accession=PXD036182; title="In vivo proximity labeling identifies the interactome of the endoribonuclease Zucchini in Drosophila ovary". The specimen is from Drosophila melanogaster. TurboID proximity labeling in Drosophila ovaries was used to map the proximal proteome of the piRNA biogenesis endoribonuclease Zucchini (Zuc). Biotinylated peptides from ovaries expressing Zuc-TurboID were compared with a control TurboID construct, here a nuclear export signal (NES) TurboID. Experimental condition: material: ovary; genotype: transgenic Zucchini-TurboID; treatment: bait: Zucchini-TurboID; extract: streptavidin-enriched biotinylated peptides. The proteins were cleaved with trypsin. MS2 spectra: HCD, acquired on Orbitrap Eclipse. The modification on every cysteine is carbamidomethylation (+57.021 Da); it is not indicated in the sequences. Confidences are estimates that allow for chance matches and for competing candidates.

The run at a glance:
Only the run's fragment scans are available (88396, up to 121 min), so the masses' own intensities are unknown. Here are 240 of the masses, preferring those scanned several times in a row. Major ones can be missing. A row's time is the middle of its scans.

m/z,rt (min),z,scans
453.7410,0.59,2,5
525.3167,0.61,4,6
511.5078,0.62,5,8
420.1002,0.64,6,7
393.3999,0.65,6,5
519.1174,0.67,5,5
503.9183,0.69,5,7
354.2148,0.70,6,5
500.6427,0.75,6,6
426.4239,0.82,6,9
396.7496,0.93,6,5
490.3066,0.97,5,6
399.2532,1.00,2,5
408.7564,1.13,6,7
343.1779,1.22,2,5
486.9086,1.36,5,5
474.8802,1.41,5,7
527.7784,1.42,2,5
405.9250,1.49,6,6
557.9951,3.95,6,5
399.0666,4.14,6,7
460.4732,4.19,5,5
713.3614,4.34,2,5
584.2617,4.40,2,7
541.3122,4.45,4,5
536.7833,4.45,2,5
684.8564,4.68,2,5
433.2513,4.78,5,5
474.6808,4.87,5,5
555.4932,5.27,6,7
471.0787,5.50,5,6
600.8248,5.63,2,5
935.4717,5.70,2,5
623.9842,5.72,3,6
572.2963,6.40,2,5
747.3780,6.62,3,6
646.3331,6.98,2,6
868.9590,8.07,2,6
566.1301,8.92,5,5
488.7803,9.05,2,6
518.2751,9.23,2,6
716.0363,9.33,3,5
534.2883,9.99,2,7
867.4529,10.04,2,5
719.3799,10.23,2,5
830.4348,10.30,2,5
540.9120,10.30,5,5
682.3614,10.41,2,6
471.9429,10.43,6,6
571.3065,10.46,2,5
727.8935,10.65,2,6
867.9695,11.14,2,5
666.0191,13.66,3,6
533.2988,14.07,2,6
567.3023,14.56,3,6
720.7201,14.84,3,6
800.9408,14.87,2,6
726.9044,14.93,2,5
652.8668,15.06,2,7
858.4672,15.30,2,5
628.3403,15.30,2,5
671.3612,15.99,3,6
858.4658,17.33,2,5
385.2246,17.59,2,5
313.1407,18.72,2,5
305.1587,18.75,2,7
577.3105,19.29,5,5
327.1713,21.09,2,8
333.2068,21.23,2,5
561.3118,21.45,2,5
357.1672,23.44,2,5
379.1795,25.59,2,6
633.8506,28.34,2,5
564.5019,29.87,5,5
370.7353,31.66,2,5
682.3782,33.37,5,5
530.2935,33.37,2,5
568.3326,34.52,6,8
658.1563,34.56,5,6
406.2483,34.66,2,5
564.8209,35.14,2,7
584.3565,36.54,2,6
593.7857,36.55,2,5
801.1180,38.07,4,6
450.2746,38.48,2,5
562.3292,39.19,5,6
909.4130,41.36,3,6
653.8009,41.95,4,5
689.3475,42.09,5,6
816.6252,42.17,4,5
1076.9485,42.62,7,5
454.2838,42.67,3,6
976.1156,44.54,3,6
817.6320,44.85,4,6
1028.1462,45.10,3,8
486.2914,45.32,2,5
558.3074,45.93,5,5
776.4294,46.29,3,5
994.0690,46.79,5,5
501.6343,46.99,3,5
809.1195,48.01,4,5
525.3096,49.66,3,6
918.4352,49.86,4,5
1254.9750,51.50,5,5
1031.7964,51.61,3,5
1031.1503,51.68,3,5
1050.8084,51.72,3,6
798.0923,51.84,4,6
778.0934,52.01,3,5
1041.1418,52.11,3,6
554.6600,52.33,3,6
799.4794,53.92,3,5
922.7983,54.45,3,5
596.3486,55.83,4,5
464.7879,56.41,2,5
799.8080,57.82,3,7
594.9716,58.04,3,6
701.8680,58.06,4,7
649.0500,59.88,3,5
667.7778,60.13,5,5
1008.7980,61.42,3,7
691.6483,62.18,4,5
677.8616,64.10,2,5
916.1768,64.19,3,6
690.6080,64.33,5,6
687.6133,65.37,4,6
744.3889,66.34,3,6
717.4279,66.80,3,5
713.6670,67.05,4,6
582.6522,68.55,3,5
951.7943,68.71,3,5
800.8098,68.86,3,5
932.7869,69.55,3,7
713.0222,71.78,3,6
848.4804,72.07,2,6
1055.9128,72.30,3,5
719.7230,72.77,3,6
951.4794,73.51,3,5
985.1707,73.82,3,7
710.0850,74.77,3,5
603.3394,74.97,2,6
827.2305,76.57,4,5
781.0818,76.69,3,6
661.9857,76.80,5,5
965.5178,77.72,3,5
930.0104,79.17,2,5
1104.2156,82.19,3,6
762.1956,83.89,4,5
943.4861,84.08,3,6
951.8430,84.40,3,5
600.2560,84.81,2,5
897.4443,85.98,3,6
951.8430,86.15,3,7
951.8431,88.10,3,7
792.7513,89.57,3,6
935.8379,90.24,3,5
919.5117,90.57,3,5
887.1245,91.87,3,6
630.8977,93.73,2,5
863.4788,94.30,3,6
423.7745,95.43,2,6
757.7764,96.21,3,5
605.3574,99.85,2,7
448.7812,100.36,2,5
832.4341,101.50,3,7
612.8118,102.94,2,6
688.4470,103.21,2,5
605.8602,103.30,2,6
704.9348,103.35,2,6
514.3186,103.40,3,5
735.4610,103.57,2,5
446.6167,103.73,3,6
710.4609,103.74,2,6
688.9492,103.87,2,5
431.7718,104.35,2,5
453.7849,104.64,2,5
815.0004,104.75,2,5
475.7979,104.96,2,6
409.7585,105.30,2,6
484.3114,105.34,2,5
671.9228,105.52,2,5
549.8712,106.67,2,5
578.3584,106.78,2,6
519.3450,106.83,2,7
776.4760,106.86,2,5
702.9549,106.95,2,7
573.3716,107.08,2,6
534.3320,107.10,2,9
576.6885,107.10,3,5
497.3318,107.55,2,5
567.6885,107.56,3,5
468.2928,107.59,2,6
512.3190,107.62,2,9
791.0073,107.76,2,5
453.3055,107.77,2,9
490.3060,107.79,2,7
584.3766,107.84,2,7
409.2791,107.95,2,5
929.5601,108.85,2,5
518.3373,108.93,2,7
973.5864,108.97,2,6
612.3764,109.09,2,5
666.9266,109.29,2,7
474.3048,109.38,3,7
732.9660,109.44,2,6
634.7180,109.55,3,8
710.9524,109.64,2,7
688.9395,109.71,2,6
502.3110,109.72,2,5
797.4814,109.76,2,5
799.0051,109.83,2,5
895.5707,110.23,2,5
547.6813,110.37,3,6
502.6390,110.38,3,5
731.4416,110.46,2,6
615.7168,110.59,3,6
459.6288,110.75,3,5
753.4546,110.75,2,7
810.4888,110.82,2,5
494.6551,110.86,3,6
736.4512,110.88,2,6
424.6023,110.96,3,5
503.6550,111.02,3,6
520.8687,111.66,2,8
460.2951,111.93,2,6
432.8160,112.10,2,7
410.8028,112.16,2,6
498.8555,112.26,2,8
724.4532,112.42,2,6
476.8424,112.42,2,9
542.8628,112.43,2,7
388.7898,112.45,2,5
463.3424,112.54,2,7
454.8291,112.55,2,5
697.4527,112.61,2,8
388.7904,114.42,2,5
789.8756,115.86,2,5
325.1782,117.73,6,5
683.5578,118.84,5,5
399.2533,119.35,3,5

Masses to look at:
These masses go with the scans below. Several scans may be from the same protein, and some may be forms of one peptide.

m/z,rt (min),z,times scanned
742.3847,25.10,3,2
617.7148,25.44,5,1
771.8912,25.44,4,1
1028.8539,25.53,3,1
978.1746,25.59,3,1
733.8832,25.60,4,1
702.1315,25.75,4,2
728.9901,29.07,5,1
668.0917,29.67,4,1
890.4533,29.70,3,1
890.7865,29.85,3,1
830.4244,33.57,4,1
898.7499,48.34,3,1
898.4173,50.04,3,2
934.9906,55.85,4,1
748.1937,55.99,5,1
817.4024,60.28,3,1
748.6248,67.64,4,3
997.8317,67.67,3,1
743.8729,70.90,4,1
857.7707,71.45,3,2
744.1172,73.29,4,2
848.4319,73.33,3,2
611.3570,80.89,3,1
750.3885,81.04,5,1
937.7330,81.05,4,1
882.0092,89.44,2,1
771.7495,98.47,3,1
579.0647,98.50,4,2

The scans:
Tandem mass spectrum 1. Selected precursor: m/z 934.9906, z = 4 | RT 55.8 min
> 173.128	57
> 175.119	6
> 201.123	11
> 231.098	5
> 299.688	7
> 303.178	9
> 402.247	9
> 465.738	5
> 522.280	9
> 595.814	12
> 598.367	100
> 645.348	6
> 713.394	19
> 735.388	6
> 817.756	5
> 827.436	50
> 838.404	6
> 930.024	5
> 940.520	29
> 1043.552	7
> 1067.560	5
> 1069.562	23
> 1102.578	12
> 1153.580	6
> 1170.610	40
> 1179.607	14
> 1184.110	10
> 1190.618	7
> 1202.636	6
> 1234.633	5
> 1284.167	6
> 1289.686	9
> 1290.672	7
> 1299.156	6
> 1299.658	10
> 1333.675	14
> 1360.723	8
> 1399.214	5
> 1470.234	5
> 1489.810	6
Annotated peaks:
| m/z | ion |
|---|---|
| 175.12 | y1 +R |
| 303.18 | y2 +Q |
| 402.25 | y3 +V |
| 598.37 | y5 +PV |
| 299.69 | y5^2 |
| 713.39 | y6 +D |
| 827.44 | y7 +N |
| 940.52 | y8 +L |
| 1069.56 | y9 +E |
| 1170.61 | y10 +T |
| 1333.68 | y11 +Y |
| 1179.61 | y30^3 |
| 201.12 | b2 +SI |
| 1489.81 | b13 |
| 1202.64 | b21^2 |
| 1284.17 | b22^2 +Y |
| 1399.21 | b24^2 +TE |
| 1153.58 | y10-NH3 |
| 173.13 | a2 |
| 231.10 | int(TE) |
Putative peptide: SIPGLTERFELFVAKKEICNAYTELNDPVVQR 90%
Protein: Lysine--tRNA ligase (Aats-lys-RC, G7H7Z0)

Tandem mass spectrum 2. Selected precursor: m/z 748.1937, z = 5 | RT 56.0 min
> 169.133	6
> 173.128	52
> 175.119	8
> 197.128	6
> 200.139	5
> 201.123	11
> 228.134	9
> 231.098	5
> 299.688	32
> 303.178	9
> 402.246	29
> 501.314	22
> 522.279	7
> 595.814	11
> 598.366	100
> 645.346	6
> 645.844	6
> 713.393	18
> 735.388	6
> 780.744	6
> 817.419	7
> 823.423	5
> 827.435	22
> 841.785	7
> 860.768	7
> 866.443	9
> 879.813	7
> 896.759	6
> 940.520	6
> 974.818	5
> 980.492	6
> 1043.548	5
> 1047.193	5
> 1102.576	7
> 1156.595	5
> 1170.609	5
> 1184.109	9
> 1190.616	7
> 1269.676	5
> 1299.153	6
Same neutral mass as scan 1, at another charge and at about the same time. Recurring here: that scan's y2, y3, y5, y5^2, y6, y7, y8 and y10.
Annotated peaks:
| m/z | ion |
|---|---|
| 175.12 | y1 +R |
| 303.18 | y2 +Q |
| 402.25 | y3 +V |
| 501.31 | y4 +V |
| 598.37 | y5 +P |
| 299.69 | y5^2 |
| 713.39 | y6 +D |
| 827.44 | y7 +N |
| 940.52 | y8 +L |
| 1170.61 | y10 +TE |
| 201.12 | b2 +SI |
| 1047.19 | b27^3 |
| 173.13 | a2 |
| 169.13 | int(PV-CO) |
| 197.13 | int(PV) |
| 200.14 | int(AK) |
| 228.13 | int(LN) |
| 231.10 | int(TE) |
Putative peptide: SIPGLTERFELFVAKKEICNAYTELNDPVVQR 90%
Protein: Lysine--tRNA ligase (Aats-lys-RC, G7H7Z0)

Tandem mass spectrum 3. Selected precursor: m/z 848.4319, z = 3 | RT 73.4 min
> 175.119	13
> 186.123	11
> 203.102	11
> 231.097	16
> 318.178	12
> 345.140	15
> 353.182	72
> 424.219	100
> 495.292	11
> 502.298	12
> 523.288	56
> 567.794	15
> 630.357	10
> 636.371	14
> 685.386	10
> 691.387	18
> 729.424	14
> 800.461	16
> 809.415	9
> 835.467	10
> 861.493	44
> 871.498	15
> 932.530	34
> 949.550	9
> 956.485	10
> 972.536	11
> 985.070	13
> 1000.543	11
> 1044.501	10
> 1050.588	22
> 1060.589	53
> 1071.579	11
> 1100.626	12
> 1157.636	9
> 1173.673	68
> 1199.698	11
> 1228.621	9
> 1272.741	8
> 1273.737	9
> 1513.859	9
Annotated peaks:
| m/z | ion |
|---|---|
| 318.18 | y3 +NGK |
| 502.30 | y5 +AL |
| 630.36 | y6 +Q |
| 729.42 | y7 +V |
| 800.46 | y8 +A |
| 871.50 | y9 +A |
| 1000.54 | y10 +E |
| 1071.58 | y11 +A |
| 1228.62 | y24^2 |
| 186.12 | y2-H2O |
Putative peptide: SKGFGFVAFETTEAAEAAVQALNGK 90%
Protein: Polyadenylate-binding protein (pAbp, P21187)

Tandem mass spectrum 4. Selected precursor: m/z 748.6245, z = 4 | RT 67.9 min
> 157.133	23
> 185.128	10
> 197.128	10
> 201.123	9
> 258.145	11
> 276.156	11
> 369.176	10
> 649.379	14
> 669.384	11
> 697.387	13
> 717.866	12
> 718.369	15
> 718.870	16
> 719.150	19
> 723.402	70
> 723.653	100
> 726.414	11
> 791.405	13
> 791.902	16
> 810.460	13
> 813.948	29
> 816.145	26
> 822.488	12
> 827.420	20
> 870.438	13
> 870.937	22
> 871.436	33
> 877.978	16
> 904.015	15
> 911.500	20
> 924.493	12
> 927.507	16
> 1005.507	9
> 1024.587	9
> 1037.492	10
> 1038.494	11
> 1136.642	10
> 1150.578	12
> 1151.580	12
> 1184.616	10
Annotated peaks:
| m/z | ion |
|---|---|
| 276.16 | y2 +EK |
| 1037.49 | y9 |
| 1150.58 | y10 +L |
| 717.87 | y13^2 +GNI |
| 791.41 | y14^2 +F |
| 870.44 | y16^2 +SA |
| 185.13 | b2 +AI |
| 726.41 | b7 |
| 258.15 | y2-H2O |
| 157.13 | a2 |
| 718.37 | y13^2 iso1 |
| 718.87 | y13^2 iso2 |
| 791.90 | y14^2 iso1 |
| 870.94 | y16^2 iso1 |
| 871.44 | y16^2 iso2 |
| 1038.49 | y9 iso1 |
| 1151.58 | y10 iso1 |
Putative peptide: AIDNKAIYDTFSAFGNILSCKVATDEK 90%
Protein: Polyadenylate-binding protein (pAbp, P21187)

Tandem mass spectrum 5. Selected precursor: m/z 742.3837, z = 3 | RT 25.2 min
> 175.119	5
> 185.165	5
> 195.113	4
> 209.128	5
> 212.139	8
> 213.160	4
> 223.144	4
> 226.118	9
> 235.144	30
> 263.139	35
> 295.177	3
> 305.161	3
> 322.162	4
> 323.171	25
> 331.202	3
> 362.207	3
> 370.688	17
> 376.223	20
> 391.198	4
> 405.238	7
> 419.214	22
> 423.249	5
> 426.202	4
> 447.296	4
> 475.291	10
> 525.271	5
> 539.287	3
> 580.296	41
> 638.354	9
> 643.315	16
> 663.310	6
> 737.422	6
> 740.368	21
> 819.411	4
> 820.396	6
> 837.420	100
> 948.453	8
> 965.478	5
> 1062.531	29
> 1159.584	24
Annotated peaks:
| m/z | ion |
|---|---|
| 175.12 | y1 +R |
| 643.32 | y5 |
| 322.16 | y5^2 |
| 740.37 | y6 +P |
| 370.69 | y6^2 |
| 837.42 | y7 +P |
| 419.21 | y7^2 |
| 965.48 | y8 +Q |
| 1062.53 | y9 +P |
| 1159.58 | y10 +P |
| 580.30 | y10^2 |
| 263.14 | b2 +YV |
| 376.22 | b3 +I |
| 475.29 | b4 +V |
| 638.35 | b5 +Y |
| 737.42 | b6 +V |
| 819.41 | y7-H2O |
| 820.40 | y7-NH3 |
| 948.45 | y8-NH3 |
| 235.14 | a2 |
| 447.30 | a4 |
| 185.17 | int(VI-CO) |
| 195.11 | int(PP) |
| 213.16 | int(VI) |
| 226.12 | int(PQ) |
| 323.17 | int(PPQ) |
| 362.21 | int(VYV) |
| 391.20 | int(YVQ) |
| 663.31 | int(PPPQQD) |
Putative peptide: YVIVYVQSNPPQPPPQQDR 99%
Protein: Terribly reduced optic lobes, isoform BD (trol, A0ACD4DAU3)

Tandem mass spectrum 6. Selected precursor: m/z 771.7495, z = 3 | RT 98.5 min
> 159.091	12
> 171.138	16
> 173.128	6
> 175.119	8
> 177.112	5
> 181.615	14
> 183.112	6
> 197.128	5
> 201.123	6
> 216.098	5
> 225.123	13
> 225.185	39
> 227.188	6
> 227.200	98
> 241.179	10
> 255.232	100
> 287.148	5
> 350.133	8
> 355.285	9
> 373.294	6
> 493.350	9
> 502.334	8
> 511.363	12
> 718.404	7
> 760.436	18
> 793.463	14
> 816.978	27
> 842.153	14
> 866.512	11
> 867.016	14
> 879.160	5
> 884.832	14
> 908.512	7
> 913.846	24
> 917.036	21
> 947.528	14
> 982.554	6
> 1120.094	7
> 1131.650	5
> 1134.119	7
Annotated peaks:
| m/z | ion |
|---|---|
| 175.12 | y1 +R |
| 760.44 | y13^2 |
| 816.98 | y14^2 +L |
| 866.51 | y15^2 +V |
| 917.04 | y16^2 +T |
| 982.55 | y17^2 +M |
| 350.13 | b3 +SDF |
| 867.02 | y15^2 iso1 |
Putative peptide: SDFMTVLSDLQHILIRATPR 90%
Protein: Terribly reduced optic lobes, isoform BD (trol, A0ACD4DAU3)

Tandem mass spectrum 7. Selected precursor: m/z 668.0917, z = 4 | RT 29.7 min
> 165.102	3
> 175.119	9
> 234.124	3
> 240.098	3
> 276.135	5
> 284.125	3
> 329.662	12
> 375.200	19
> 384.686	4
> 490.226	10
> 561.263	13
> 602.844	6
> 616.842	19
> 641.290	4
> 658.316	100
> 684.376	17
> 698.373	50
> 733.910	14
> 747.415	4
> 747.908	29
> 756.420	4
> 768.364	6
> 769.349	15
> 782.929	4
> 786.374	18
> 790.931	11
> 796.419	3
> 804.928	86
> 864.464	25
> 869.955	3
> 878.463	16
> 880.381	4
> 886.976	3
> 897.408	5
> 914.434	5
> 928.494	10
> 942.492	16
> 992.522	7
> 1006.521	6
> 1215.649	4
Annotated peaks:
| m/z | ion |
|---|---|
| 175.12 | y1 +R |
| 375.20 | y3 +AE |
| 490.23 | y4 +D |
| 561.26 | y5 +A |
| 658.32 | y6 +P |
| 329.66 | y6^2 |
| 786.37 | y7 +Q |
| 914.43 | y8 +Q |
| 616.84 | b11^2 |
| 698.37 | b12^2 +Y |
| 747.91 | b13^2 +V |
| 804.93 | b14^2 +N |
| 878.46 | b15^2 +F |
| 942.49 | b16^2 +Q |
| 1006.52 | b17^2 +Q |
| 641.29 | y6-NH3 |
| 768.36 | y7-H2O |
| 769.35 | y7-NH3 |
| 384.69 | y7-H2O^2 |
| 897.41 | y8-NH3 |
| 1215.65 | b11-NH3 |
| 796.42 | b14-NH3^2 |
| 869.96 | b15-NH3^2 |
| 276.14 | int(FQ) |
| 284.13 | int(PAD) |
Putative peptide: DVITRRSLGYAYVNFQQPADAER 99%
Protein: Polyadenylate-binding protein (pAbp, P21187)

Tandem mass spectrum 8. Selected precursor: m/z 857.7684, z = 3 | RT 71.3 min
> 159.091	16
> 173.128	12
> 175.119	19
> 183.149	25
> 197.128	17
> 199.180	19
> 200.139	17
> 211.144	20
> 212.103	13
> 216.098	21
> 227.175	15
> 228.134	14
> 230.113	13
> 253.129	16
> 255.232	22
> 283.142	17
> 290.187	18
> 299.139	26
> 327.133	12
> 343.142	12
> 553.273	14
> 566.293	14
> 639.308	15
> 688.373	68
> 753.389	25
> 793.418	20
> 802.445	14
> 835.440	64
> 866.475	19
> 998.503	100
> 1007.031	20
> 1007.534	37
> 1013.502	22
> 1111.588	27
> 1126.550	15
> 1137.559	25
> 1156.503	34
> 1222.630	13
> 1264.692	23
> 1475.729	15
Annotated peaks:
| m/z | ion |
|---|---|
| 175.12 | y1 +R |
| 688.37 | y6 |
| 835.44 | y7 +F |
| 998.50 | y8 +Y |
| 1111.59 | y9 +I |
| 1475.73 | y12 +SNY |
| 327.13 | b2 +YY |
| 299.14 | a2 |
Putative peptide: YYTTIVNQLSNYIYFGTNIQR 90%
Protein: Drop dead (drd, Q8IR42)

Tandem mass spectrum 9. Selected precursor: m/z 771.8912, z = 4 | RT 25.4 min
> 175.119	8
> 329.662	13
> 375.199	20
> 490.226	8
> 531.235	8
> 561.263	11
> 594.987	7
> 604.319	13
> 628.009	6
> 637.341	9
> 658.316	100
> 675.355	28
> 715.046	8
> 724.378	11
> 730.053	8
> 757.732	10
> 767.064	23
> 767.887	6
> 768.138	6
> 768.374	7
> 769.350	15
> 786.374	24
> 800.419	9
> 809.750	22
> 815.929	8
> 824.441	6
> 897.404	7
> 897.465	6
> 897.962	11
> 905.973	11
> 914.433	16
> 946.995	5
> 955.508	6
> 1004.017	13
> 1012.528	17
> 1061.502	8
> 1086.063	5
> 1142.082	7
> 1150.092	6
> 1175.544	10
Against scan 7, the neutral mass is about 415.20 Da heavier. The peaks in common include that scan's y1, y3, y4, y5, y6, y6^2, y7 and y8. Shifted by that mass, divided by the ion's charge: scan 7's b11^2 to 824.44 (b14^2 here), b12^2 to 905.97 (b15^2 here), b13^2 to 955.51 (b16^2 here), b14^2 to 1012.53 (b17^2 here), b15^2 to 1086.06 (b18^2 here).
Annotated peaks:
| m/z | ion |
|---|---|
| 175.12 | y1 +R |
| 375.20 | y3 +AE |
| 490.23 | y4 +D |
| 561.26 | y5 +A |
| 658.32 | y6 +P |
| 329.66 | y6^2 |
| 786.37 | y7 +Q |
| 914.43 | y8 +Q |
| 1061.50 | y9 +F |
| 1175.54 | y10 +N |
| 531.24 | b4 |
| 824.44 | b14^2 |
| 905.97 | b15^2 +Y |
| 604.32 | b15^3 |
| 955.51 | b16^2 +V |
| 637.34 | b16^3 |
| 1012.53 | b17^2 +N |
| 675.36 | b17^3 |
| 1086.06 | b18^2 +F |
| 724.38 | b18^3 |
| 1150.09 | b19^2 +Q |
| 767.06 | b19^3 |
| 809.75 | b20^3 +Q |
| 769.35 | y7-NH3 |
| 897.40 | y8-NH3 |
| 815.93 | b14-NH3^2 |
| 897.47 | b15-NH3^2 |
| 947.00 | b16-NH3^2 |
| 1004.02 | b17-NH3^2 |
| 897.96 | b15-NH3^2 iso1 |
Putative peptide: VCRDVITRRSLGYAYVNFQQPADAER 90%
Protein: Polyadenylate-binding protein (pAbp, P21187)

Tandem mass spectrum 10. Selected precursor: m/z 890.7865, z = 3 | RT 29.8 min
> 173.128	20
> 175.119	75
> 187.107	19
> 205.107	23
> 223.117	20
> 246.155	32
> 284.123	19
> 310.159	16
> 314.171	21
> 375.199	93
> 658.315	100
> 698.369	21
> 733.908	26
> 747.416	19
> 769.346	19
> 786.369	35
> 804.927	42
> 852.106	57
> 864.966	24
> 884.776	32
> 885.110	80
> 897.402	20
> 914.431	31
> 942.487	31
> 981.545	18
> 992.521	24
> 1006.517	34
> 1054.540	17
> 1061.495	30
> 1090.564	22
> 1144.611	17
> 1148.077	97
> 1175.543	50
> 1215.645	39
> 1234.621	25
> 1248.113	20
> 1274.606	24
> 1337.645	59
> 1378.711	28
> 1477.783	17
Annotated peaks:
| m/z | ion |
|---|---|
| 175.12 | y1 +R |
| 375.20 | y3 +AE |
| 658.32 | y6 +PAD |
| 786.37 | y7 +Q |
| 914.43 | y8 +Q |
| 1061.50 | y9 +F |
| 1175.54 | y10 +N |
| 1274.61 | y11 +V |
| 852.11 | y22^3 |
| 698.37 | b12^2 |
| 804.93 | b14^2 +VN |
| 942.49 | b16^2 +FQ |
| 1006.52 | b17^2 +Q |
| 1090.56 | b19^2 +PA |
| 1148.08 | b20^2 +D |
| 1248.11 | b22^2 +AE |
| 769.35 | y7-NH3 |
| 897.40 | y8-NH3 |
| 981.55 | b9-NH3 |
| 1144.61 | b10-NH3 |
| 1215.65 | b11-NH3 |
| 1378.71 | b12-NH3 |
| 1477.78 | b13-NH3 |
| 187.11 | a2 |
| 884.78 | precursor-NH3^3 |
| 284.12 | int(PAD) |
| 885.11 | precursor-NH3^3 iso1 |
Putative peptide: DVITRRSLGYAYVNFQQPADAER isolated at M+1 90%
Protein: Polyadenylate-binding protein (pAbp, P21187)

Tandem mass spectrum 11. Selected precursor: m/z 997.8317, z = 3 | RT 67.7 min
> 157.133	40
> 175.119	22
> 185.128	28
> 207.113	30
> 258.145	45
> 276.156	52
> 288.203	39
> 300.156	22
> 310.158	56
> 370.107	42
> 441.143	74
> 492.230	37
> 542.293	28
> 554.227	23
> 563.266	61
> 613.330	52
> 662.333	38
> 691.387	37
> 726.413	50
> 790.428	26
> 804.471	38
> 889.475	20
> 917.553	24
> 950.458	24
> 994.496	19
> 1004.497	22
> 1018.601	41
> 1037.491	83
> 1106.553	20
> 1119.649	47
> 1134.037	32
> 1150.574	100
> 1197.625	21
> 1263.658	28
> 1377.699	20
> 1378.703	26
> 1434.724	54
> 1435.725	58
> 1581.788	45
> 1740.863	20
The same neutral mass as scan 4, in a different charge state and at about the same time. Recurring here: scan 4's b2, b7, y2, y9 and y10.
Annotated peaks:
| m/z | ion |
|---|---|
| 276.16 | y2 +EK |
| 492.23 | y4 +TD |
| 563.27 | y5 +A |
| 662.33 | y6 +V |
| 790.43 | y7 +K |
| 950.46 | y8 +C |
| 1037.49 | y9 +S |
| 1150.57 | y10 +L |
| 1263.66 | y11 +I |
| 1377.70 | y12 +N |
| 1434.72 | y13 +G |
| 1581.79 | y14 +F |
| 994.50 | y18^2 |
| 185.13 | b2 +AI |
| 300.16 | b3 +D |
| 542.29 | b5 +NK |
| 613.33 | b6 +A |
| 726.41 | b7 +I |
| 889.48 | b8 +Y |
| 1004.50 | b9 +D |
| 258.15 | y2-H2O |
| 157.13 | a2 |
| 1378.70 | y12 iso1 |
| 1435.73 | y13 iso1 |
Putative peptide: AIDNKAIYDTFSAFGNILSCKVATDEK 99%
Protein: Polyadenylate-binding protein (pAbp, P21187)

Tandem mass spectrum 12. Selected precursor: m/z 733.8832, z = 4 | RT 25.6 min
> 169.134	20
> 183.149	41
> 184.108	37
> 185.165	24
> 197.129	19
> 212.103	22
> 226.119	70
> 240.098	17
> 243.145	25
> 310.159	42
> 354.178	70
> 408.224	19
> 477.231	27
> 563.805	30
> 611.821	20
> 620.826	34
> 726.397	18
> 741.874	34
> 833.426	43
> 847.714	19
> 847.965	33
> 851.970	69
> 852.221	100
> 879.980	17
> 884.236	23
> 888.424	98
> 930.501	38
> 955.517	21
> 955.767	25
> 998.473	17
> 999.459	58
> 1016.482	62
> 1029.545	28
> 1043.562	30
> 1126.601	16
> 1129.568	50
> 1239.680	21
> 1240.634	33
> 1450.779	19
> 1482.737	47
Annotated peaks:
| m/z | ion |
|---|---|
| 477.23 | y4 |
| 888.42 | y6 +GK[Biotin] |
| 1016.48 | y7 +Q |
| 1129.57 | y8 +L |
| 1482.74 | y11 +PQQ |
| 741.87 | y11^2 |
| 212.10 | b2 +NP |
| 408.22 | b4 +PV |
| 1240.63 | b11 |
| 620.83 | b11^2 |
| 1450.78 | b13 +PI |
| 998.47 | y7-H2O |
| 999.46 | y7-NH3 |
| 611.82 | b11-H2O^2 |
| 184.11 | a2 |
| 169.13 | int(PV-CO) |
| 197.13 | int(PV) |
| 226.12 | int(PQ) |
| 354.18 | int(PQQ) |
Putative peptide: NPPVPQLHQTQPIPQQLQGK[Biotin]NSEK 40% / none of these 60%
Protein: Polyadenylate-binding protein (pAbp, P21187), if the peptide is right

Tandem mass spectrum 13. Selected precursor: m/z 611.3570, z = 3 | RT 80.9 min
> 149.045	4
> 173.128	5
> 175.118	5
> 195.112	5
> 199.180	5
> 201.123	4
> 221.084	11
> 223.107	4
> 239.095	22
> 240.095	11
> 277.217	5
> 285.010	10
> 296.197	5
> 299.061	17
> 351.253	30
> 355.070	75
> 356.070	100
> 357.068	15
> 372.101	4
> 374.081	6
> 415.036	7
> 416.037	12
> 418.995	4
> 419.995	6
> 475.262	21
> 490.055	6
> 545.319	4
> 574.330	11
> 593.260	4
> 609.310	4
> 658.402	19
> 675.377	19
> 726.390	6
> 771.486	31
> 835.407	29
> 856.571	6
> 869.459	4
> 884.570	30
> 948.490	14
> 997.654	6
Annotated peaks:
| m/z | ion |
|---|---|
| 175.12 | y1 +R |
| 475.26 | y5 |
| 574.33 | y6 +V |
| 675.38 | y7 +T |
| 835.41 | y8 +C |
| 948.49 | y9 +L |
| 545.32 | b5 |
| 658.40 | b6 +L |
| 771.49 | b7 +L |
| 884.57 | b8 +L |
| 997.65 | b9 +L |
| 856.57 | a8 |
Putative peptide: RGLFALLLLCTVGTAAR 99%
Protein: Drop dead (drd, Q8IR42)

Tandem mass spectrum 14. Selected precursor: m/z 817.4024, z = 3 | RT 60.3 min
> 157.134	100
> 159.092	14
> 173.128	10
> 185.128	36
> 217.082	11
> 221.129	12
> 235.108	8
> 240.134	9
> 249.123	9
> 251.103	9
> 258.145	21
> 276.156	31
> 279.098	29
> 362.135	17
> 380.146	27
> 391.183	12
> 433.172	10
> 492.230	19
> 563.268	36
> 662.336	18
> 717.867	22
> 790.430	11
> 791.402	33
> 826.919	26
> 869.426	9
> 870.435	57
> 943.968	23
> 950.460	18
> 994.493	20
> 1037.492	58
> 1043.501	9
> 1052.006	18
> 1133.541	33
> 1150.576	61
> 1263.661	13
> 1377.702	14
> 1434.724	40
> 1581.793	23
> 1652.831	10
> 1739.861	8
Compared with scan 4, the neutral mass is about 541.28 Da lighter. The peaks in common include that scan's b2, y2, y9, y10, y13^2, y14^2 and y16^2.
Annotated peaks:
| m/z | ion |
|---|---|
| 276.16 | y2 +EK |
| 391.18 | y3 +D |
| 492.23 | y4 +T |
| 563.27 | y5 +A |
| 662.34 | y6 +V |
| 790.43 | y7 +K |
| 950.46 | y8 +C |
| 1037.49 | y9 +S |
| 1150.58 | y10 +L |
| 1263.66 | y11 +I |
| 1377.70 | y12 +N |
| 1434.72 | y13 +G |
| 717.87 | y13^2 |
| 1581.79 | y14 +F |
| 791.40 | y14^2 |
| 1652.83 | y15 +A |
| 826.92 | y15^2 |
| 1739.86 | y16 +S |
| 870.44 | y16^2 |
| 943.97 | y17^2 +F |
| 994.49 | y18^2 +T |
| 1052.01 | y19^2 +D |
| 1133.54 | y20^2 +Y |
| 185.13 | b2 +AI |
| 258.15 | y2-H2O |
| 1043.50 | y19-NH3^2 |
| 157.13 | a2 |
| 217.08 | int(DT) |
| 221.13 | int(TF-CO) |
| 235.11 | int(FS) |
| 249.12 | int(TF) |
| 251.10 | int(YD-CO) |
| 279.10 | int(YD) |
| 362.14 | int(YDT-H2O) |
| 380.15 | int(YDT) |
Putative peptide: AIYDTFSAFGNILSCKVATDEK 99%
Protein: Polyadenylate-binding protein (pAbp, P21187)

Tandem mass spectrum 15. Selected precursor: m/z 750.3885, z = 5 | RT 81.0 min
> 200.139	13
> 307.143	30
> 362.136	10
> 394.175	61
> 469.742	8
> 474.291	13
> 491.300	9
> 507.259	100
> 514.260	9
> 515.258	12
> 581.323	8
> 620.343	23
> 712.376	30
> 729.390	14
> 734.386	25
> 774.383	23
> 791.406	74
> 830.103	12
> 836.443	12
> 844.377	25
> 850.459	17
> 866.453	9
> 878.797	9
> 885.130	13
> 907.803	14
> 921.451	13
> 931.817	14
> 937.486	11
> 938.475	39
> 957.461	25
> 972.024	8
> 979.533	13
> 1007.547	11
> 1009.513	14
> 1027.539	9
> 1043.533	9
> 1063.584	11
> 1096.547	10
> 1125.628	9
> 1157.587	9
Annotated peaks:
| m/z | ion |
|---|---|
| 307.14 | y2 +CK |
| 394.18 | y3 +S |
| 507.26 | y4 +L |
| 620.34 | y5 +I |
| 734.39 | y6 +N |
| 791.41 | y7 +G |
| 938.48 | y8 +F |
| 469.74 | y8^2 |
| 1009.51 | y9 +A |
| 1096.55 | y10 +S |
| 514.26 | b6 |
| 850.46 | b16^2 |
| 1063.58 | b20^2 |
| 937.49 | b26^3 |
| 1043.53 | b29^3 +FGN |
| 774.38 | y7-NH3 |
| 921.45 | y8-NH3 |
| 200.14 | int(KA) |
Putative peptide: SGVGNVFIKNLDRAIDNKAIYDTFSAFGNILSCK 90%
Protein: Polyadenylate-binding protein (pAbp, P21187)

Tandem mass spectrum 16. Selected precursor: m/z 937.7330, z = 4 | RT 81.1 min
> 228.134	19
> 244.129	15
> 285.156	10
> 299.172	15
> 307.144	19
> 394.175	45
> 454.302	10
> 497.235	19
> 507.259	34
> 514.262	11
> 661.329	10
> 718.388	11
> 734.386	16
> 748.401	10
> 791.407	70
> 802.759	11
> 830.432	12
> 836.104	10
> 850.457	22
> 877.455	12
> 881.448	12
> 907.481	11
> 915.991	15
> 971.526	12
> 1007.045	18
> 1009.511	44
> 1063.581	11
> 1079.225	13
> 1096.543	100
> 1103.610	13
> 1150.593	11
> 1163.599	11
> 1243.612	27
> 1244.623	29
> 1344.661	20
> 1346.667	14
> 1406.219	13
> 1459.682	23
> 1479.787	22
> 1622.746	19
Same neutral mass as scan 15, at another charge and at about the same time. Shared peaks include scan 15's b20^2, y2, y3, y4, y6, y7, y9 and y10.
Annotated peaks:
| m/z | ion |
|---|---|
| 307.14 | y2 +CK |
| 394.18 | y3 +S |
| 507.26 | y4 +L |
| 734.39 | y6 +NI |
| 791.41 | y7 +G |
| 1009.51 | y9 +AF |
| 1096.54 | y10 +S |
| 1243.61 | y11 +F |
| 1344.66 | y12 +T |
| 1459.68 | y13 +D |
| 1622.75 | y14 +Y |
| 244.13 | b3 +SGV |
| 514.26 | b6 +GNV |
| 661.33 | b7 +F |
| 850.46 | b16^2 |
| 907.48 | b17^2 +N |
| 971.53 | b18^2 +K |
| 1007.05 | b19^2 +A |
| 1063.58 | b20^2 +I |
| 497.24 | b6-NH3 |
| 228.13 | int(NL) |
| 285.16 | int(GNI) |
| 1244.62 | y11 iso1 |
Putative peptide: SGVGNVFIKNLDRAIDNKAIYDTFSAFGNILSCK 99%
Protein: Polyadenylate-binding protein (pAbp, P21187)

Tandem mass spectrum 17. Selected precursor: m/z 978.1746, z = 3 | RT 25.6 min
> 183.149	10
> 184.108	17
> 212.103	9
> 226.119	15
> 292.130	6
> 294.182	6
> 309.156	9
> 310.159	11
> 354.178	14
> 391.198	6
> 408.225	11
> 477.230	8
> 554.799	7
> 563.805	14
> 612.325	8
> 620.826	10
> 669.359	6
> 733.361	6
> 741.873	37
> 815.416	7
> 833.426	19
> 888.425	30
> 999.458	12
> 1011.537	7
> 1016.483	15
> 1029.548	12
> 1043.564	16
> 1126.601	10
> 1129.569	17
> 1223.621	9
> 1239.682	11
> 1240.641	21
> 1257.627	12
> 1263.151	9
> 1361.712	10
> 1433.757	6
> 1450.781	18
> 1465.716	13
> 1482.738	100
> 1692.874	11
Annotated peaks:
| m/z | ion |
|---|---|
| 477.23 | y4 |
| 888.43 | y6 +GK[Biotin] |
| 1016.48 | y7 +Q |
| 1129.57 | y8 +L |
| 1257.63 | y9 +Q |
| 1482.74 | y11 +PQ |
| 741.87 | y11^2 |
| 1692.87 | y13 +PI |
| 1263.15 | y20^2 |
| 212.10 | b2 +NP |
| 309.16 | b3 +P |
| 408.23 | b4 +V |
| 1011.54 | b9 |
| 1240.64 | b11 +TQ |
| 620.83 | b11^2 |
| 1450.78 | b13 +PI |
| 999.46 | y7-NH3 |
| 1465.72 | y11-NH3 |
| 733.36 | y11-NH3^2 |
| 292.13 | b3-NH3 |
| 391.20 | b4-NH3 |
| 1223.62 | b11-NH3 |
| 1433.76 | b13-NH3 |
| 184.11 | a2 |
| 226.12 | int(PQ) |
| 294.18 | int(PPV) |
| 354.18 | int(PQQ) |
Putative peptide: NPPVPQLHQTQPIPQQLQGK[Biotin]NSEK 90%
Protein: Polyadenylate-binding protein (pAbp, P21187)

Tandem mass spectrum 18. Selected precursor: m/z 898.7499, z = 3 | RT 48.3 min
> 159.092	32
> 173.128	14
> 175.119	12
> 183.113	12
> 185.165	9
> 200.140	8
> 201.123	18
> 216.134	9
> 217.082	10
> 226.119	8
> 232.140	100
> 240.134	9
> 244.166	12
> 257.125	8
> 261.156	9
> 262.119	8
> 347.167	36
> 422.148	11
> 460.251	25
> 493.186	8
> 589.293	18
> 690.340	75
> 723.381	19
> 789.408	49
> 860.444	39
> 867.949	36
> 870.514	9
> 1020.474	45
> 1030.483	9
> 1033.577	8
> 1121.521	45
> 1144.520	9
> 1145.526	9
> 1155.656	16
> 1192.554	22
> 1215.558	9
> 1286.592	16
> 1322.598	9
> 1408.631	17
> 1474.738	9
Annotated peaks:
| m/z | ion |
|---|---|
| 175.12 | y1 +R |
| 232.14 | y2 +G |
| 347.17 | y3 +N[Deamidated] |
| 460.25 | y4 +L |
| 589.29 | y5 +E |
| 690.34 | y6 +T |
| 789.41 | y7 +V |
| 860.44 | y8 +A |
| 1020.47 | y9 +C |
| 1121.52 | y10 +T |
| 1192.55 | y11 +A |
| 1408.63 | y13 +SE |
| 216.13 | b2 +SK |
| 723.38 | b7 |
| 1030.48 | b9 +CF |
| 1144.52 | b10 +N |
| 1215.56 | b11 +A |
| 1286.59 | b12 +A |
| 173.13 | int(VT-CO) |
| 183.11 | int(VT-H2O) |
| 201.12 | int(VT) |
| 217.08 | int(SE) |
| 257.13 | int(NAA) |
| 262.12 | int(FN) |
| 422.15 | int(CFN) |
| 493.19 | int(CFNA) |
| 1145.53 | b10 iso1 |
Putative peptide: SKGFGFVCFNAASEATCAVTELN[Deamidated]GR 99%
Protein: Polyadenylate-binding protein (pAbp, P21187)

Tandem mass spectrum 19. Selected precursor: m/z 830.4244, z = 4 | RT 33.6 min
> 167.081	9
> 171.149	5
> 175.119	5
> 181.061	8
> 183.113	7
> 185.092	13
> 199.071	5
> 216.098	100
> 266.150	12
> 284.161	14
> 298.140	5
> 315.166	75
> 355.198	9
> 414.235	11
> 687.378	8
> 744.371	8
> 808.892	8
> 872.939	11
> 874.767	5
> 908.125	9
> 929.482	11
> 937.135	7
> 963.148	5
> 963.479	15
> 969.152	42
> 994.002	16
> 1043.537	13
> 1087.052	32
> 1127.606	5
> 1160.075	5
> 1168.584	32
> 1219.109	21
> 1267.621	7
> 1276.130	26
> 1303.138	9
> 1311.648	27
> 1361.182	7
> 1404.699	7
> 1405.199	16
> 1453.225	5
Annotated peaks:
| m/z | ion |
|---|---|
| 175.12 | y1 +R |
| 687.38 | y6 |
| 744.37 | y13^2 |
| 808.89 | y14^2 +E |
| 872.94 | y15^2 +K |
| 929.48 | y16^2 +I |
| 994.00 | y17^2 +E |
| 1043.54 | y18^2 +V |
| 1087.05 | y19^2 +S |
| 1168.58 | y20^2 +Y |
| 1219.11 | y21^2 +T |
| 1276.13 | y22^2 +N |
| 1311.65 | y23^2 +A |
| 874.77 | y23^3 |
| 1361.18 | y24^2 +V |
| 1404.70 | y25^2 +S |
| 1453.23 | y26^2 +P |
| 969.15 | y26^3 |
| 216.10 | b2 +SQ |
| 315.17 | b3 +V |
| 414.24 | b4 +V |
| 1160.08 | y20-NH3^2 |
| 1267.62 | y22-NH3^2 |
| 1303.14 | y23-NH3^2 |
| 199.07 | b2-NH3 |
| 298.14 | b3-NH3 |
| 167.08 | int(PS-H2O) |
| 185.09 | int(PS) |
| 266.15 | int(VPS-H2O) |
| 284.16 | int(VPS) |
| 355.20 | int(PSVA) |
| 1405.20 | y25^2 iso1 |
Putative peptide: SQVVPSVANTYSVEIKESAWQRGDEVVANR 99%
Protein: Terribly reduced optic lobes, isoform BD (trol, A0ACD4DAU3)

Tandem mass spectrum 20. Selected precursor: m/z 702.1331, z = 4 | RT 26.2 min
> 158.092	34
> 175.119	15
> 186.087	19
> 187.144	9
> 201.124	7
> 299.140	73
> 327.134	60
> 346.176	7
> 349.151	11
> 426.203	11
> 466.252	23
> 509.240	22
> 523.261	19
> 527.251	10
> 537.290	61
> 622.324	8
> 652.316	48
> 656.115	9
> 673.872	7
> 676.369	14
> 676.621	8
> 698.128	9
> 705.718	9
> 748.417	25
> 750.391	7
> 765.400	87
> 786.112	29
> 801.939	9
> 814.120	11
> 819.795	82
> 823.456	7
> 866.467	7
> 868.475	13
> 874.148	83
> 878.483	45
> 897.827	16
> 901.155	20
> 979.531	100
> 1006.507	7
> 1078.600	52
Annotated peaks:
| m/z | ion |
|---|---|
| 175.12 | y1 +R |
| 523.26 | y4 +GQY |
| 750.39 | y6 +NL |
| 1006.51 | y8 +QQ |
| 801.94 | y13^2 |
| 866.47 | y14^2 +E |
| 705.72 | y17^3 +NRL |
| 748.42 | y18^3 +K |
| 786.11 | y19^3 +I |
| 819.80 | y20^3 +T |
| 874.15 | y21^3 +Y |
| 897.83 | y22^3 +A |
| 186.09 | b2 +NA |
| 349.15 | b3 +Y |
| 823.46 | b21^3 |
| 158.09 | a2 |
Putative peptide: NAYTIKNRLEIVRVEQQNLGQYR 99%
Protein: Terribly reduced optic lobes, isoform BD (trol, A0ACD4DAU3)
Likely also present: YYVTIIDAPGHR (2+), giving b2 327.13, b3 426.20, y4 466.25, b4 527.25, y5 537.29, y6 652.32, y7 765.40, y8 878.48, y9 979.53, y10 1078.60

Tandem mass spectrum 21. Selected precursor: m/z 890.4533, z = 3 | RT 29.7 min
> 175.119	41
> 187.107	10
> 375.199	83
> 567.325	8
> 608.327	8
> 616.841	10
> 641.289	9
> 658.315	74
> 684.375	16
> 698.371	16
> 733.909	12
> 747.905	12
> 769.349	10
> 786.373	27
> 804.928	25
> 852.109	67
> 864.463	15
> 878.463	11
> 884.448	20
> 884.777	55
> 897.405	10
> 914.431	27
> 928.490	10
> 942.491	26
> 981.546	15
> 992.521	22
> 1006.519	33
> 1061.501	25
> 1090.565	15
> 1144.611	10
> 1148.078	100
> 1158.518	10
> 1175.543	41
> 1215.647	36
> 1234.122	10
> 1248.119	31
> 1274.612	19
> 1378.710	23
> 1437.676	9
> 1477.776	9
Same neutral mass as scan 7, in a different charge state and at about the same time. The peaks in common include scan 7's b15^2, b16^2, b17^2, y1, y3, y6, y7 and y8.
Annotated peaks:
| m/z | ion |
|---|---|
| 175.12 | y1 +R |
| 375.20 | y3 +AE |
| 658.32 | y6 +PAD |
| 786.37 | y7 +Q |
| 914.43 | y8 +Q |
| 1061.50 | y9 +F |
| 1175.54 | y10 +N |
| 1274.61 | y11 +V |
| 1437.68 | y12 +Y |
| 852.11 | y22^3 |
| 616.84 | b11^2 |
| 698.37 | b12^2 +Y |
| 747.91 | b13^2 +V |
| 804.93 | b14^2 +N |
| 878.46 | b15^2 +F |
| 942.49 | b16^2 +Q |
| 1006.52 | b17^2 +Q |
| 1090.57 | b19^2 +PA |
| 1148.08 | b20^2 +D |
| 1248.12 | b22^2 +AE |
| 641.29 | y6-NH3 |
| 769.35 | y7-NH3 |
| 897.41 | y8-NH3 |
| 1158.52 | y10-NH3 |
| 567.33 | b5-H2O |
| 981.55 | b9-NH3 |
| 1144.61 | b10-NH3 |
| 1215.65 | b11-NH3 |
| 608.33 | b11-NH3^2 |
| 1378.71 | b12-NH3 |
| 1477.78 | b13-NH3 |
| 187.11 | a2 |
| 884.45 | precursor-H2O^3 |
| 884.78 | precursor-NH3^3 |
Putative peptide: DVITRRSLGYAYVNFQQPADAER 90%
Protein: Polyadenylate-binding protein (pAbp, P21187)

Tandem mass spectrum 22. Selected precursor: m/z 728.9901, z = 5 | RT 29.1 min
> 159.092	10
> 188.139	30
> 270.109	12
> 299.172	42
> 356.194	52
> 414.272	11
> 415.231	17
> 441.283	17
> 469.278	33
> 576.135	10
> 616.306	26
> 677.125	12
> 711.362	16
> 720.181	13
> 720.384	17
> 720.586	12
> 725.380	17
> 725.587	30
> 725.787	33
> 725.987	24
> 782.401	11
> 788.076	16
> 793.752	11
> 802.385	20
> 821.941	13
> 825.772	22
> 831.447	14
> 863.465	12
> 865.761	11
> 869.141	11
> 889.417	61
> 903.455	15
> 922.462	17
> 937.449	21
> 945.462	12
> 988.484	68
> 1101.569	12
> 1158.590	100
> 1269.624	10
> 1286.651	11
Annotated peaks:
| m/z | ion |
|---|---|
| 793.75 | y20^3 |
| 831.45 | y21^3 +I |
| 869.14 | y22^3 +I |
| 937.45 | b10 |
| 725.59 | precursor-NH3^5 |
| 270.11 | int(GPD) |
| 725.79 | precursor-NH3^5 iso1 |
| 725.99 | precursor-NH3^5 iso2 |
Putative peptide: GSGRPVNGPDVIITGNRFTLTYRVRTQPGQNNR 60% / none of these 40%
Protein: Terribly reduced optic lobes, isoform BD (trol, A0ACD4DAU3), if the peptide is right

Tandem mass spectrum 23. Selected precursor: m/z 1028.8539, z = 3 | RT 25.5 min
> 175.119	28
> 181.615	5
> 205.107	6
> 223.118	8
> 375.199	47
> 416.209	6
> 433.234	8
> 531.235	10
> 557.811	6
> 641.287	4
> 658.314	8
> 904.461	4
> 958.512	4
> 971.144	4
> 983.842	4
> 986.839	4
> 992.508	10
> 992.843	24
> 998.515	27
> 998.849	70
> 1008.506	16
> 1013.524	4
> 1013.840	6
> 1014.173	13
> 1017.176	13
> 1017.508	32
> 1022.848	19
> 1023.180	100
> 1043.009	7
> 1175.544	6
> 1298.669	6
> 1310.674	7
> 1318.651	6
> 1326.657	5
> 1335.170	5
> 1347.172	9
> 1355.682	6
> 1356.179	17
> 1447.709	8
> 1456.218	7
Same neutral mass as scan 9, in a different charge state and at about the same time. The peaks in common include that scan's b4, y1, y3, y6 and y10.
Annotated peaks:
| m/z | ion |
|---|---|
| 175.12 | y1 +R |
| 375.20 | y3 +AE |
| 658.31 | y6 +PAD |
| 1175.54 | y10 |
| 1043.01 | y18^2 |
| 1335.17 | y23^2 |
| 416.21 | b3 +VCR |
| 531.24 | b4 +D |
| 1355.68 | b23^2 |
| 641.29 | y6-NH3 |
| 1326.66 | y23-NH3^2 |
| 1347.17 | b23-NH3^2 |
| 1022.85 | precursor-H2O^3 |
| 1023.18 | precursor-NH3^3 |
| 1356.18 | b23^2 iso1 |
Putative peptide: VCRDVITRRSLGYAYVNFQQPADAER 90%
Protein: Polyadenylate-binding protein (pAbp, P21187)

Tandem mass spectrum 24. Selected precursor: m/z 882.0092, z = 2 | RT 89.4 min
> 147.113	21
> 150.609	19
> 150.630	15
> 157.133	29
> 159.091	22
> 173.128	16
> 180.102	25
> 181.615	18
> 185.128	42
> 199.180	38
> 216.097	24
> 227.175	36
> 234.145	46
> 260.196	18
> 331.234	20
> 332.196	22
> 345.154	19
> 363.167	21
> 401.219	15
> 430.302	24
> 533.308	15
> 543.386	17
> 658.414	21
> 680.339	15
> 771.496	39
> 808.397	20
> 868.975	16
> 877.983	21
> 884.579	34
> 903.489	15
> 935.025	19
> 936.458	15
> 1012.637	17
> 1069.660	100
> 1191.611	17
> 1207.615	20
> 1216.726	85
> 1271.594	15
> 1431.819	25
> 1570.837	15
Annotated peaks:
| m/z | ion |
|---|---|
| 147.11 | y1 +K |
| 260.20 | y2 +L |
| 331.23 | y3 +A |
| 430.30 | y4 +V |
| 543.39 | y5 +I |
| 658.41 | y6 +D |
| 771.50 | y7 +L |
| 884.58 | y8 +I |
| 1012.64 | y9 +Q |
| 1069.66 | y10 +G |
| 1216.73 | y11 +F |
| 1431.82 | y13 +SQ |
| 185.13 | b2 +AI |
| 332.20 | b3 +F |
| 401.22 | b4-H2O |
| 157.13 | a2 |
| 199.18 | int(IL-CO) |
| 216.10 | int(SQ) |
| 227.18 | int(IL) |
| 345.15 | int(FSQ-H2O) |
| 363.17 | int(FSQ) |
Putative peptide: AIFSQFGQILDIVALK 99%
Protein: U1 small nuclear ribonucleoprotein A (snf, P43332)

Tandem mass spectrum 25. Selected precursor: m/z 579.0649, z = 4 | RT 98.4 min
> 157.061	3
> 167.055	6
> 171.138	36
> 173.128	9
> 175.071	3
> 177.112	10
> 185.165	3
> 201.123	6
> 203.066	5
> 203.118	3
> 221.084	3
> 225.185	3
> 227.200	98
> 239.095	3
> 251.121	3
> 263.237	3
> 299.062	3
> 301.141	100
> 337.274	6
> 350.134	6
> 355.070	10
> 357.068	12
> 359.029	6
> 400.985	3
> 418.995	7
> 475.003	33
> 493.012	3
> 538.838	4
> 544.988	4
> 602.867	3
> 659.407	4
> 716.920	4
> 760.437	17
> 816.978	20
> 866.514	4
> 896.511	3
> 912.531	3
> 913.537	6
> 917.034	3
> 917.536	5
The same neutral mass as scan 6, at another charge and at about the same time. The peaks in common include scan 6's b3, y13^2, y14^2, y15^2 and y16^2.
Annotated peaks:
| m/z | ion |
|---|---|
| 538.84 | y9^2 |
| 602.87 | y10^2 +Q |
| 659.41 | y11^2 +L |
| 716.92 | y12^2 +D |
| 760.44 | y13^2 +S |
| 816.98 | y14^2 +L |
| 544.99 | y14^3 |
| 866.51 | y15^2 +V |
| 917.03 | y16^2 +T |
| 203.07 | b2 +SD |
| 350.13 | b3 +F |
| 175.07 | a2 |
| 917.54 | y16^2 iso1 |
Putative peptide: SDFMTVLSDLQHILIRATPR 99%
Protein: Terribly reduced optic lobes, isoform BD (trol, A0ACD4DAU3)

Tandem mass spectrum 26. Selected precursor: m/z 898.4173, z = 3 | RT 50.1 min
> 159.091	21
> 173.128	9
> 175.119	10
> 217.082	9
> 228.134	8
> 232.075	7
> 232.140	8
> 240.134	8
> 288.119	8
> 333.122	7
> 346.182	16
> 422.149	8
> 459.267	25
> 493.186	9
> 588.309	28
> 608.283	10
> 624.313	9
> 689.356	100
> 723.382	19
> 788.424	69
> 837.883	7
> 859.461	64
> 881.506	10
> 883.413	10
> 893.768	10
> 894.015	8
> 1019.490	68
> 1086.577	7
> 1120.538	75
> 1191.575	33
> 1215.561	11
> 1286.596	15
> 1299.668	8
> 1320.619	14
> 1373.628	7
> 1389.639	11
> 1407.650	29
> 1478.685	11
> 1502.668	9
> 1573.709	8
Against scan 18, this peptide measures about 1.00 Da lighter. Recurring here: scan 18's b7, b11, b12, y1 and y2. Moved by the same mass: that scan's y5 to 588.31, y6 to 689.36, y7 to 788.42, y8 to 859.46, y9 to 1019.49.
Annotated peaks:
| m/z | ion |
|---|---|
| 175.12 | y1 +R |
| 232.14 | y2 +G |
| 346.18 | y3 +N |
| 459.27 | y4 +L |
| 588.31 | y5 +E |
| 689.36 | y6 +T |
| 788.42 | y7 +V |
| 859.46 | y8 +A |
| 1019.49 | y9 +C |
| 1120.54 | y10 +T |
| 1191.58 | y11 +A |
| 1320.62 | y12 +E |
| 1407.65 | y13 +S |
| 1478.69 | y14 +A |
| 624.31 | b6 |
| 723.38 | b7 +V |
| 883.41 | b8 +C |
| 1215.56 | b11 +FNA |
| 608.28 | b11^2 |
| 1286.60 | b12 +A |
| 1373.63 | b13 +S |
| 1502.67 | b14 +E |
| 1573.71 | b15 +A |
| 837.88 | b16^2 +T |
| 1389.64 | y13-H2O |
| 217.08 | int(SE) |
| 228.13 | int(LN) |
| 232.08 | int(CA) |
| 288.12 | int(ASE) |
| 333.12 | int(ATC) |
| 422.15 | int(CFN) |
| 493.19 | int(CFNA) |
Putative peptide: SKGFGFVCFNAASEATCAVTELNGR 99%
Protein: Polyadenylate-binding protein (pAbp, P21187)

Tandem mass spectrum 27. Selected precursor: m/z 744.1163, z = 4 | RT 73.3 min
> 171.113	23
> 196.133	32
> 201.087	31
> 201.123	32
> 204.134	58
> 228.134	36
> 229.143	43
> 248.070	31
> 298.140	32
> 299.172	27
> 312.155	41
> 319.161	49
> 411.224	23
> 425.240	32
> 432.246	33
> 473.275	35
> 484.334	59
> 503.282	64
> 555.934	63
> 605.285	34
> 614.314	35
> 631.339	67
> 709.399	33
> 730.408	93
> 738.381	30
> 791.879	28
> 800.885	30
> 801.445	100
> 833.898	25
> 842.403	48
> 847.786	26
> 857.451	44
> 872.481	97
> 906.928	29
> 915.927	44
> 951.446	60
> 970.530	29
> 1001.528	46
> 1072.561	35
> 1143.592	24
Annotated peaks:
| m/z | ion |
|---|---|
| 204.13 | y2 +GK |
| 319.16 | y3 +N[Deamidated] |
| 432.25 | y4 +L |
| 503.28 | y5 +A |
| 631.34 | y6 +Q |
| 730.41 | y7 +V |
| 801.45 | y8 +A |
| 872.48 | y9 +A |
| 1001.53 | y10 +E |
| 1072.56 | y11 +A |
| 1143.59 | y12 +A |
| 800.89 | b15^2 |
| 915.93 | b17^2 +TE |
| 951.45 | b18^2 +A |
| 614.31 | y6-NH3 |
| 791.88 | b15-H2O^2 |
| 842.40 | b16-H2O^2 |
| 906.93 | b17-H2O^2 |
| 171.11 | int(VA) |
| 201.09 | int(EA) |
| 228.13 | int(VQ) |
| 299.17 | int(AVQ) |
Putative peptide: EDGKSKGFGFVAFETTEAAEAAVQALN[Deamidated]GK 90%
Protein: Polyadenylate-binding protein (pAbp, P21187)

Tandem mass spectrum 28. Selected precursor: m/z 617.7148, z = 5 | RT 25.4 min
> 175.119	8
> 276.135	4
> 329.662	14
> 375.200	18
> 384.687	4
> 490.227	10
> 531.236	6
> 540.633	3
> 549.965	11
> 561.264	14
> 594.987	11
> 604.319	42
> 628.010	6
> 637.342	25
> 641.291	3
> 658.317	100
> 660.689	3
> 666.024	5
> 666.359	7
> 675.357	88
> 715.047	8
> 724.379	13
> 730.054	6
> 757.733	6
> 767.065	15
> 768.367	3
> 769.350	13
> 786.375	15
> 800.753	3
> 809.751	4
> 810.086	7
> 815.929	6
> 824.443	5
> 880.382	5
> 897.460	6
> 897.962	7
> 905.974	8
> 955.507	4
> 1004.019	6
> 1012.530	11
Same neutral mass as scan 9, at another charge and at about the same time. Shared peaks include that scan's b20^3, y1, y3, y4, y5, y6, y6^2 and y7.
Annotated peaks:
| m/z | ion |
|---|---|
| 175.12 | y1 +R |
| 375.20 | y3 +AE |
| 490.23 | y4 +D |
| 561.26 | y5 +A |
| 658.32 | y6 +P |
| 329.66 | y6^2 |
| 786.38 | y7 +Q |
| 531.24 | b4 |
| 824.44 | b14^2 |
| 549.97 | b14^3 |
| 905.97 | b15^2 +Y |
| 604.32 | b15^3 |
| 955.51 | b16^2 +V |
| 637.34 | b16^3 |
| 1012.53 | b17^2 +N |
| 675.36 | b17^3 |
| 724.38 | b18^3 +F |
| 767.07 | b19^3 +Q |
| 809.75 | b20^3 +Q |
| 641.29 | y6-NH3 |
| 768.37 | y7-H2O |
| 769.35 | y7-NH3 |
| 384.69 | y7-H2O^2 |
| 815.93 | b14-NH3^2 |
| 897.46 | b15-NH3^2 |
| 1004.02 | b17-NH3^2 |
| 276.14 | int(FQ) |
| 810.09 | b20^3 iso1 |
| 897.96 | b15-NH3^2 iso1 |
Putative peptide: VCRDVITRRSLGYAYVNFQQPADAER 90%
Protein: Polyadenylate-binding protein (pAbp, P21187)

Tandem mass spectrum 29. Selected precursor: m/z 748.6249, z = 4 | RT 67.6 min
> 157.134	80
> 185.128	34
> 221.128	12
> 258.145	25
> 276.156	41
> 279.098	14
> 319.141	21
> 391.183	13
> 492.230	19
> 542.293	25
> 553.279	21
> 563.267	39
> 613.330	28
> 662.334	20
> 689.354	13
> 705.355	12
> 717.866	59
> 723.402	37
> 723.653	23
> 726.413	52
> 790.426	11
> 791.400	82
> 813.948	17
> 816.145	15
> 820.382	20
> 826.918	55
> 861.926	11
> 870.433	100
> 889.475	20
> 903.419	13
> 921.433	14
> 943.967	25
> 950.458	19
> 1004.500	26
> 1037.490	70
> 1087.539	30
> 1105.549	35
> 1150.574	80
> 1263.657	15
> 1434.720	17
Same precursor as scan 4 and at about the same time. Recurring here: scan 4's b2, b7, y2, y9, y10, y13^2, y14^2 and y16^2.
Annotated peaks:
| m/z | ion |
|---|---|
| 276.16 | y2 +EK |
| 391.18 | y3 +D |
| 492.23 | y4 +T |
| 563.27 | y5 +A |
| 662.33 | y6 +V |
| 790.43 | y7 +K |
| 950.46 | y8 +C |
| 1037.49 | y9 +S |
| 1150.57 | y10 +L |
| 1263.66 | y11 +I |
| 689.35 | y12^2 +N |
| 1434.72 | y13 +G |
| 717.87 | y13^2 |
| 791.40 | y14^2 +F |
| 826.92 | y15^2 +A |
| 870.43 | y16^2 +S |
| 943.97 | y17^2 +F |
| 185.13 | b2 +AI |
| 542.29 | b5 +DNK |
| 613.33 | b6 +A |
| 726.41 | b7 +I |
| 889.48 | b8 +Y |
| 1004.50 | b9 +D |
| 1105.55 | b10 +T |
| 553.28 | b10^2 |
| 258.15 | y2-H2O |
| 861.93 | y16-NH3^2 |
| 1087.54 | b10-H2O |
| 157.13 | a2 |
| 279.10 | int(YD) |
| 319.14 | int(FGN) |
Putative peptide: AIDNKAIYDTFSAFGNILSCKVATDEK 99%
Protein: Polyadenylate-binding protein (pAbp, P21187)

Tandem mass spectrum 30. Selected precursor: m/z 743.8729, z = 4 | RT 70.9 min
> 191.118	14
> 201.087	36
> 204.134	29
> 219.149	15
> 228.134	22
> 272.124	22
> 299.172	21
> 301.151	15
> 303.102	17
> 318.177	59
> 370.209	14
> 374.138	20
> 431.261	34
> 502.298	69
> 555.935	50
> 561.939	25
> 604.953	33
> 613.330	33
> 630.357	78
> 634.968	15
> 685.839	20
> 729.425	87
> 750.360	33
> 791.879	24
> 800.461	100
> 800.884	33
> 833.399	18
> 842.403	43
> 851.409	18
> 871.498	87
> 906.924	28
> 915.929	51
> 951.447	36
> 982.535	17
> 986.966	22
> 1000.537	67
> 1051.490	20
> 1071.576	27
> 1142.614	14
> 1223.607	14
Against scan 27, this peptide measures about 0.97 Da lighter. The peaks in common include scan 27's b15^2, b17^2, b18^2 and y2. Moved by the same mass: scan 27's y4 to 431.26, y5 to 502.30, y6 to 630.36, y7 to 729.43, y8 to 800.46.
Annotated peaks:
| m/z | ion |
|---|---|
| 204.13 | y2 +GK |
| 318.18 | y3 +N |
| 431.26 | y4 +L |
| 502.30 | y5 +A |
| 630.36 | y6 +Q |
| 729.43 | y7 +V |
| 800.46 | y8 +A |
| 871.50 | y9 +A |
| 1000.54 | y10 +E |
| 1071.58 | y11 +A |
| 1142.61 | y12 +A |
| 1223.61 | b12 |
| 685.84 | b13^2 +F |
| 750.36 | b14^2 +E |
| 800.88 | b15^2 +T |
| 851.41 | b16^2 +T |
| 915.93 | b17^2 +E |
| 951.45 | b18^2 +A |
| 986.97 | b19^2 +A |
| 1051.49 | b20^2 +E |
| 301.15 | y3-NH3 |
| 613.33 | y6-NH3 |
| 982.54 | y10-H2O |
| 791.88 | b15-H2O^2 |
| 842.40 | b16-H2O^2 |
| 906.92 | b17-H2O^2 |
| 201.09 | int(EA) |
| 228.13 | int(VQ) |
| 272.12 | int(EAA) |
| 299.17 | int(AVQ) |
| 370.21 | int(AAVQ) |
Putative peptide: EDGKSKGFGFVAFETTEAAEAAVQALNGK 99%
Protein: Polyadenylate-binding protein (pAbp, P21187)

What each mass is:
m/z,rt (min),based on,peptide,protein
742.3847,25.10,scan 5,YVIVYVQSNPPQPPPQQDR,trol
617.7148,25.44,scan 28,VCRDVITRRSLGYAYVNFQQPADAER,pAbp
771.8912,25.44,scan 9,VCRDVITRRSLGYAYVNFQQPADAER,pAbp
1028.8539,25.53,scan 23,VCRDVITRRSLGYAYVNFQQPADAER,pAbp
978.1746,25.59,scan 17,NPPVPQLHQTQPIPQQLQGK[Biotin]NSEK,pAbp
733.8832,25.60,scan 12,NPPVPQLHQTQPIPQQLQGK[Biotin]NSEK (only a guess),"pAbp, if the peptide is right"
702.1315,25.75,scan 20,NAYTIKNRLEIVRVEQQNLGQYR,trol
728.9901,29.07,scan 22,GSGRPVNGPDVIITGNRFTLTYRVRTQPGQNNR (uncertain),"trol, if the peptide is right"
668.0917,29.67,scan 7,DVITRRSLGYAYVNFQQPADAER,pAbp
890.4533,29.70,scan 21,DVITRRSLGYAYVNFQQPADAER,pAbp
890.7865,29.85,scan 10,DVITRRSLGYAYVNFQQPADAER isolated at M+1,pAbp
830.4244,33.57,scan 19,SQVVPSVANTYSVEIKESAWQRGDEVVANR,trol
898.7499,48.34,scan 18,SKGFGFVCFNAASEATCAVTELN[Deamidated]GR,pAbp
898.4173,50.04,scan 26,SKGFGFVCFNAASEATCAVTELNGR,pAbp
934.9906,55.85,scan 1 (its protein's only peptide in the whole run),SIPGLTERFELFVAKKEICNAYTELNDPVVQR,Aats-lys-RC (rests on one peptide)
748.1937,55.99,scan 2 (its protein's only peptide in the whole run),SIPGLTERFELFVAKKEICNAYTELNDPVVQR,Aats-lys-RC (rests on one peptide)
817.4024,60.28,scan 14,AIYDTFSAFGNILSCKVATDEK,pAbp
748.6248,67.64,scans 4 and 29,AIDNKAIYDTFSAFGNILSCKVATDEK,pAbp
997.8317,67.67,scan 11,AIDNKAIYDTFSAFGNILSCKVATDEK,pAbp
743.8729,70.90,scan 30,EDGKSKGFGFVAFETTEAAEAAVQALNGK,pAbp
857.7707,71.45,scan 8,YYTTIVNQLSNYIYFGTNIQR,drd
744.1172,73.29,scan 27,EDGKSKGFGFVAFETTEAAEAAVQALN[Deamidated]GK,pAbp
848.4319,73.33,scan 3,SKGFGFVAFETTEAAEAAVQALNGK,pAbp
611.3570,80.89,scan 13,RGLFALLLLCTVGTAAR,drd
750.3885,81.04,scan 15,SGVGNVFIKNLDRAIDNKAIYDTFSAFGNILSCK,pAbp
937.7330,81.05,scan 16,SGVGNVFIKNLDRAIDNKAIYDTFSAFGNILSCK,pAbp
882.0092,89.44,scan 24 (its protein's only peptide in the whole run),AIFSQFGQILDIVALK,snf (rests on one peptide)
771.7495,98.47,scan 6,SDFMTVLSDLQHILIRATPR,trol
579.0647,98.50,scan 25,SDFMTVLSDLQHILIRATPR,trol

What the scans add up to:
- Scans 3, 4, 7, 9, 10, 11, 14, 15, 16, 17, 18, 21, 23, 26, 27, 28, 29 and 30: 9 peptides of Polyadenylate-binding protein (pAbp, P21187). These scans cover residues 33-58, 87-126, 218-246, 326-350 and 531-554 of its 634 residues. Scan 12 may belong here too.
- Scans 5, 6, 19, 20 and 25: 4 peptides of Terribly reduced optic lobes, isoform BD (trol, A0ACD4DAU3). These scans cover residues 2170-2199, 2549-2568, 2869-2887 and 3326-3348 of its 4489 residues. Scan 22 may belong here too.
- Scans 8 and 13: 2 peptides of Drop dead (drd, Q8IR42). These scans cover residues 561-598 of its 827 residues.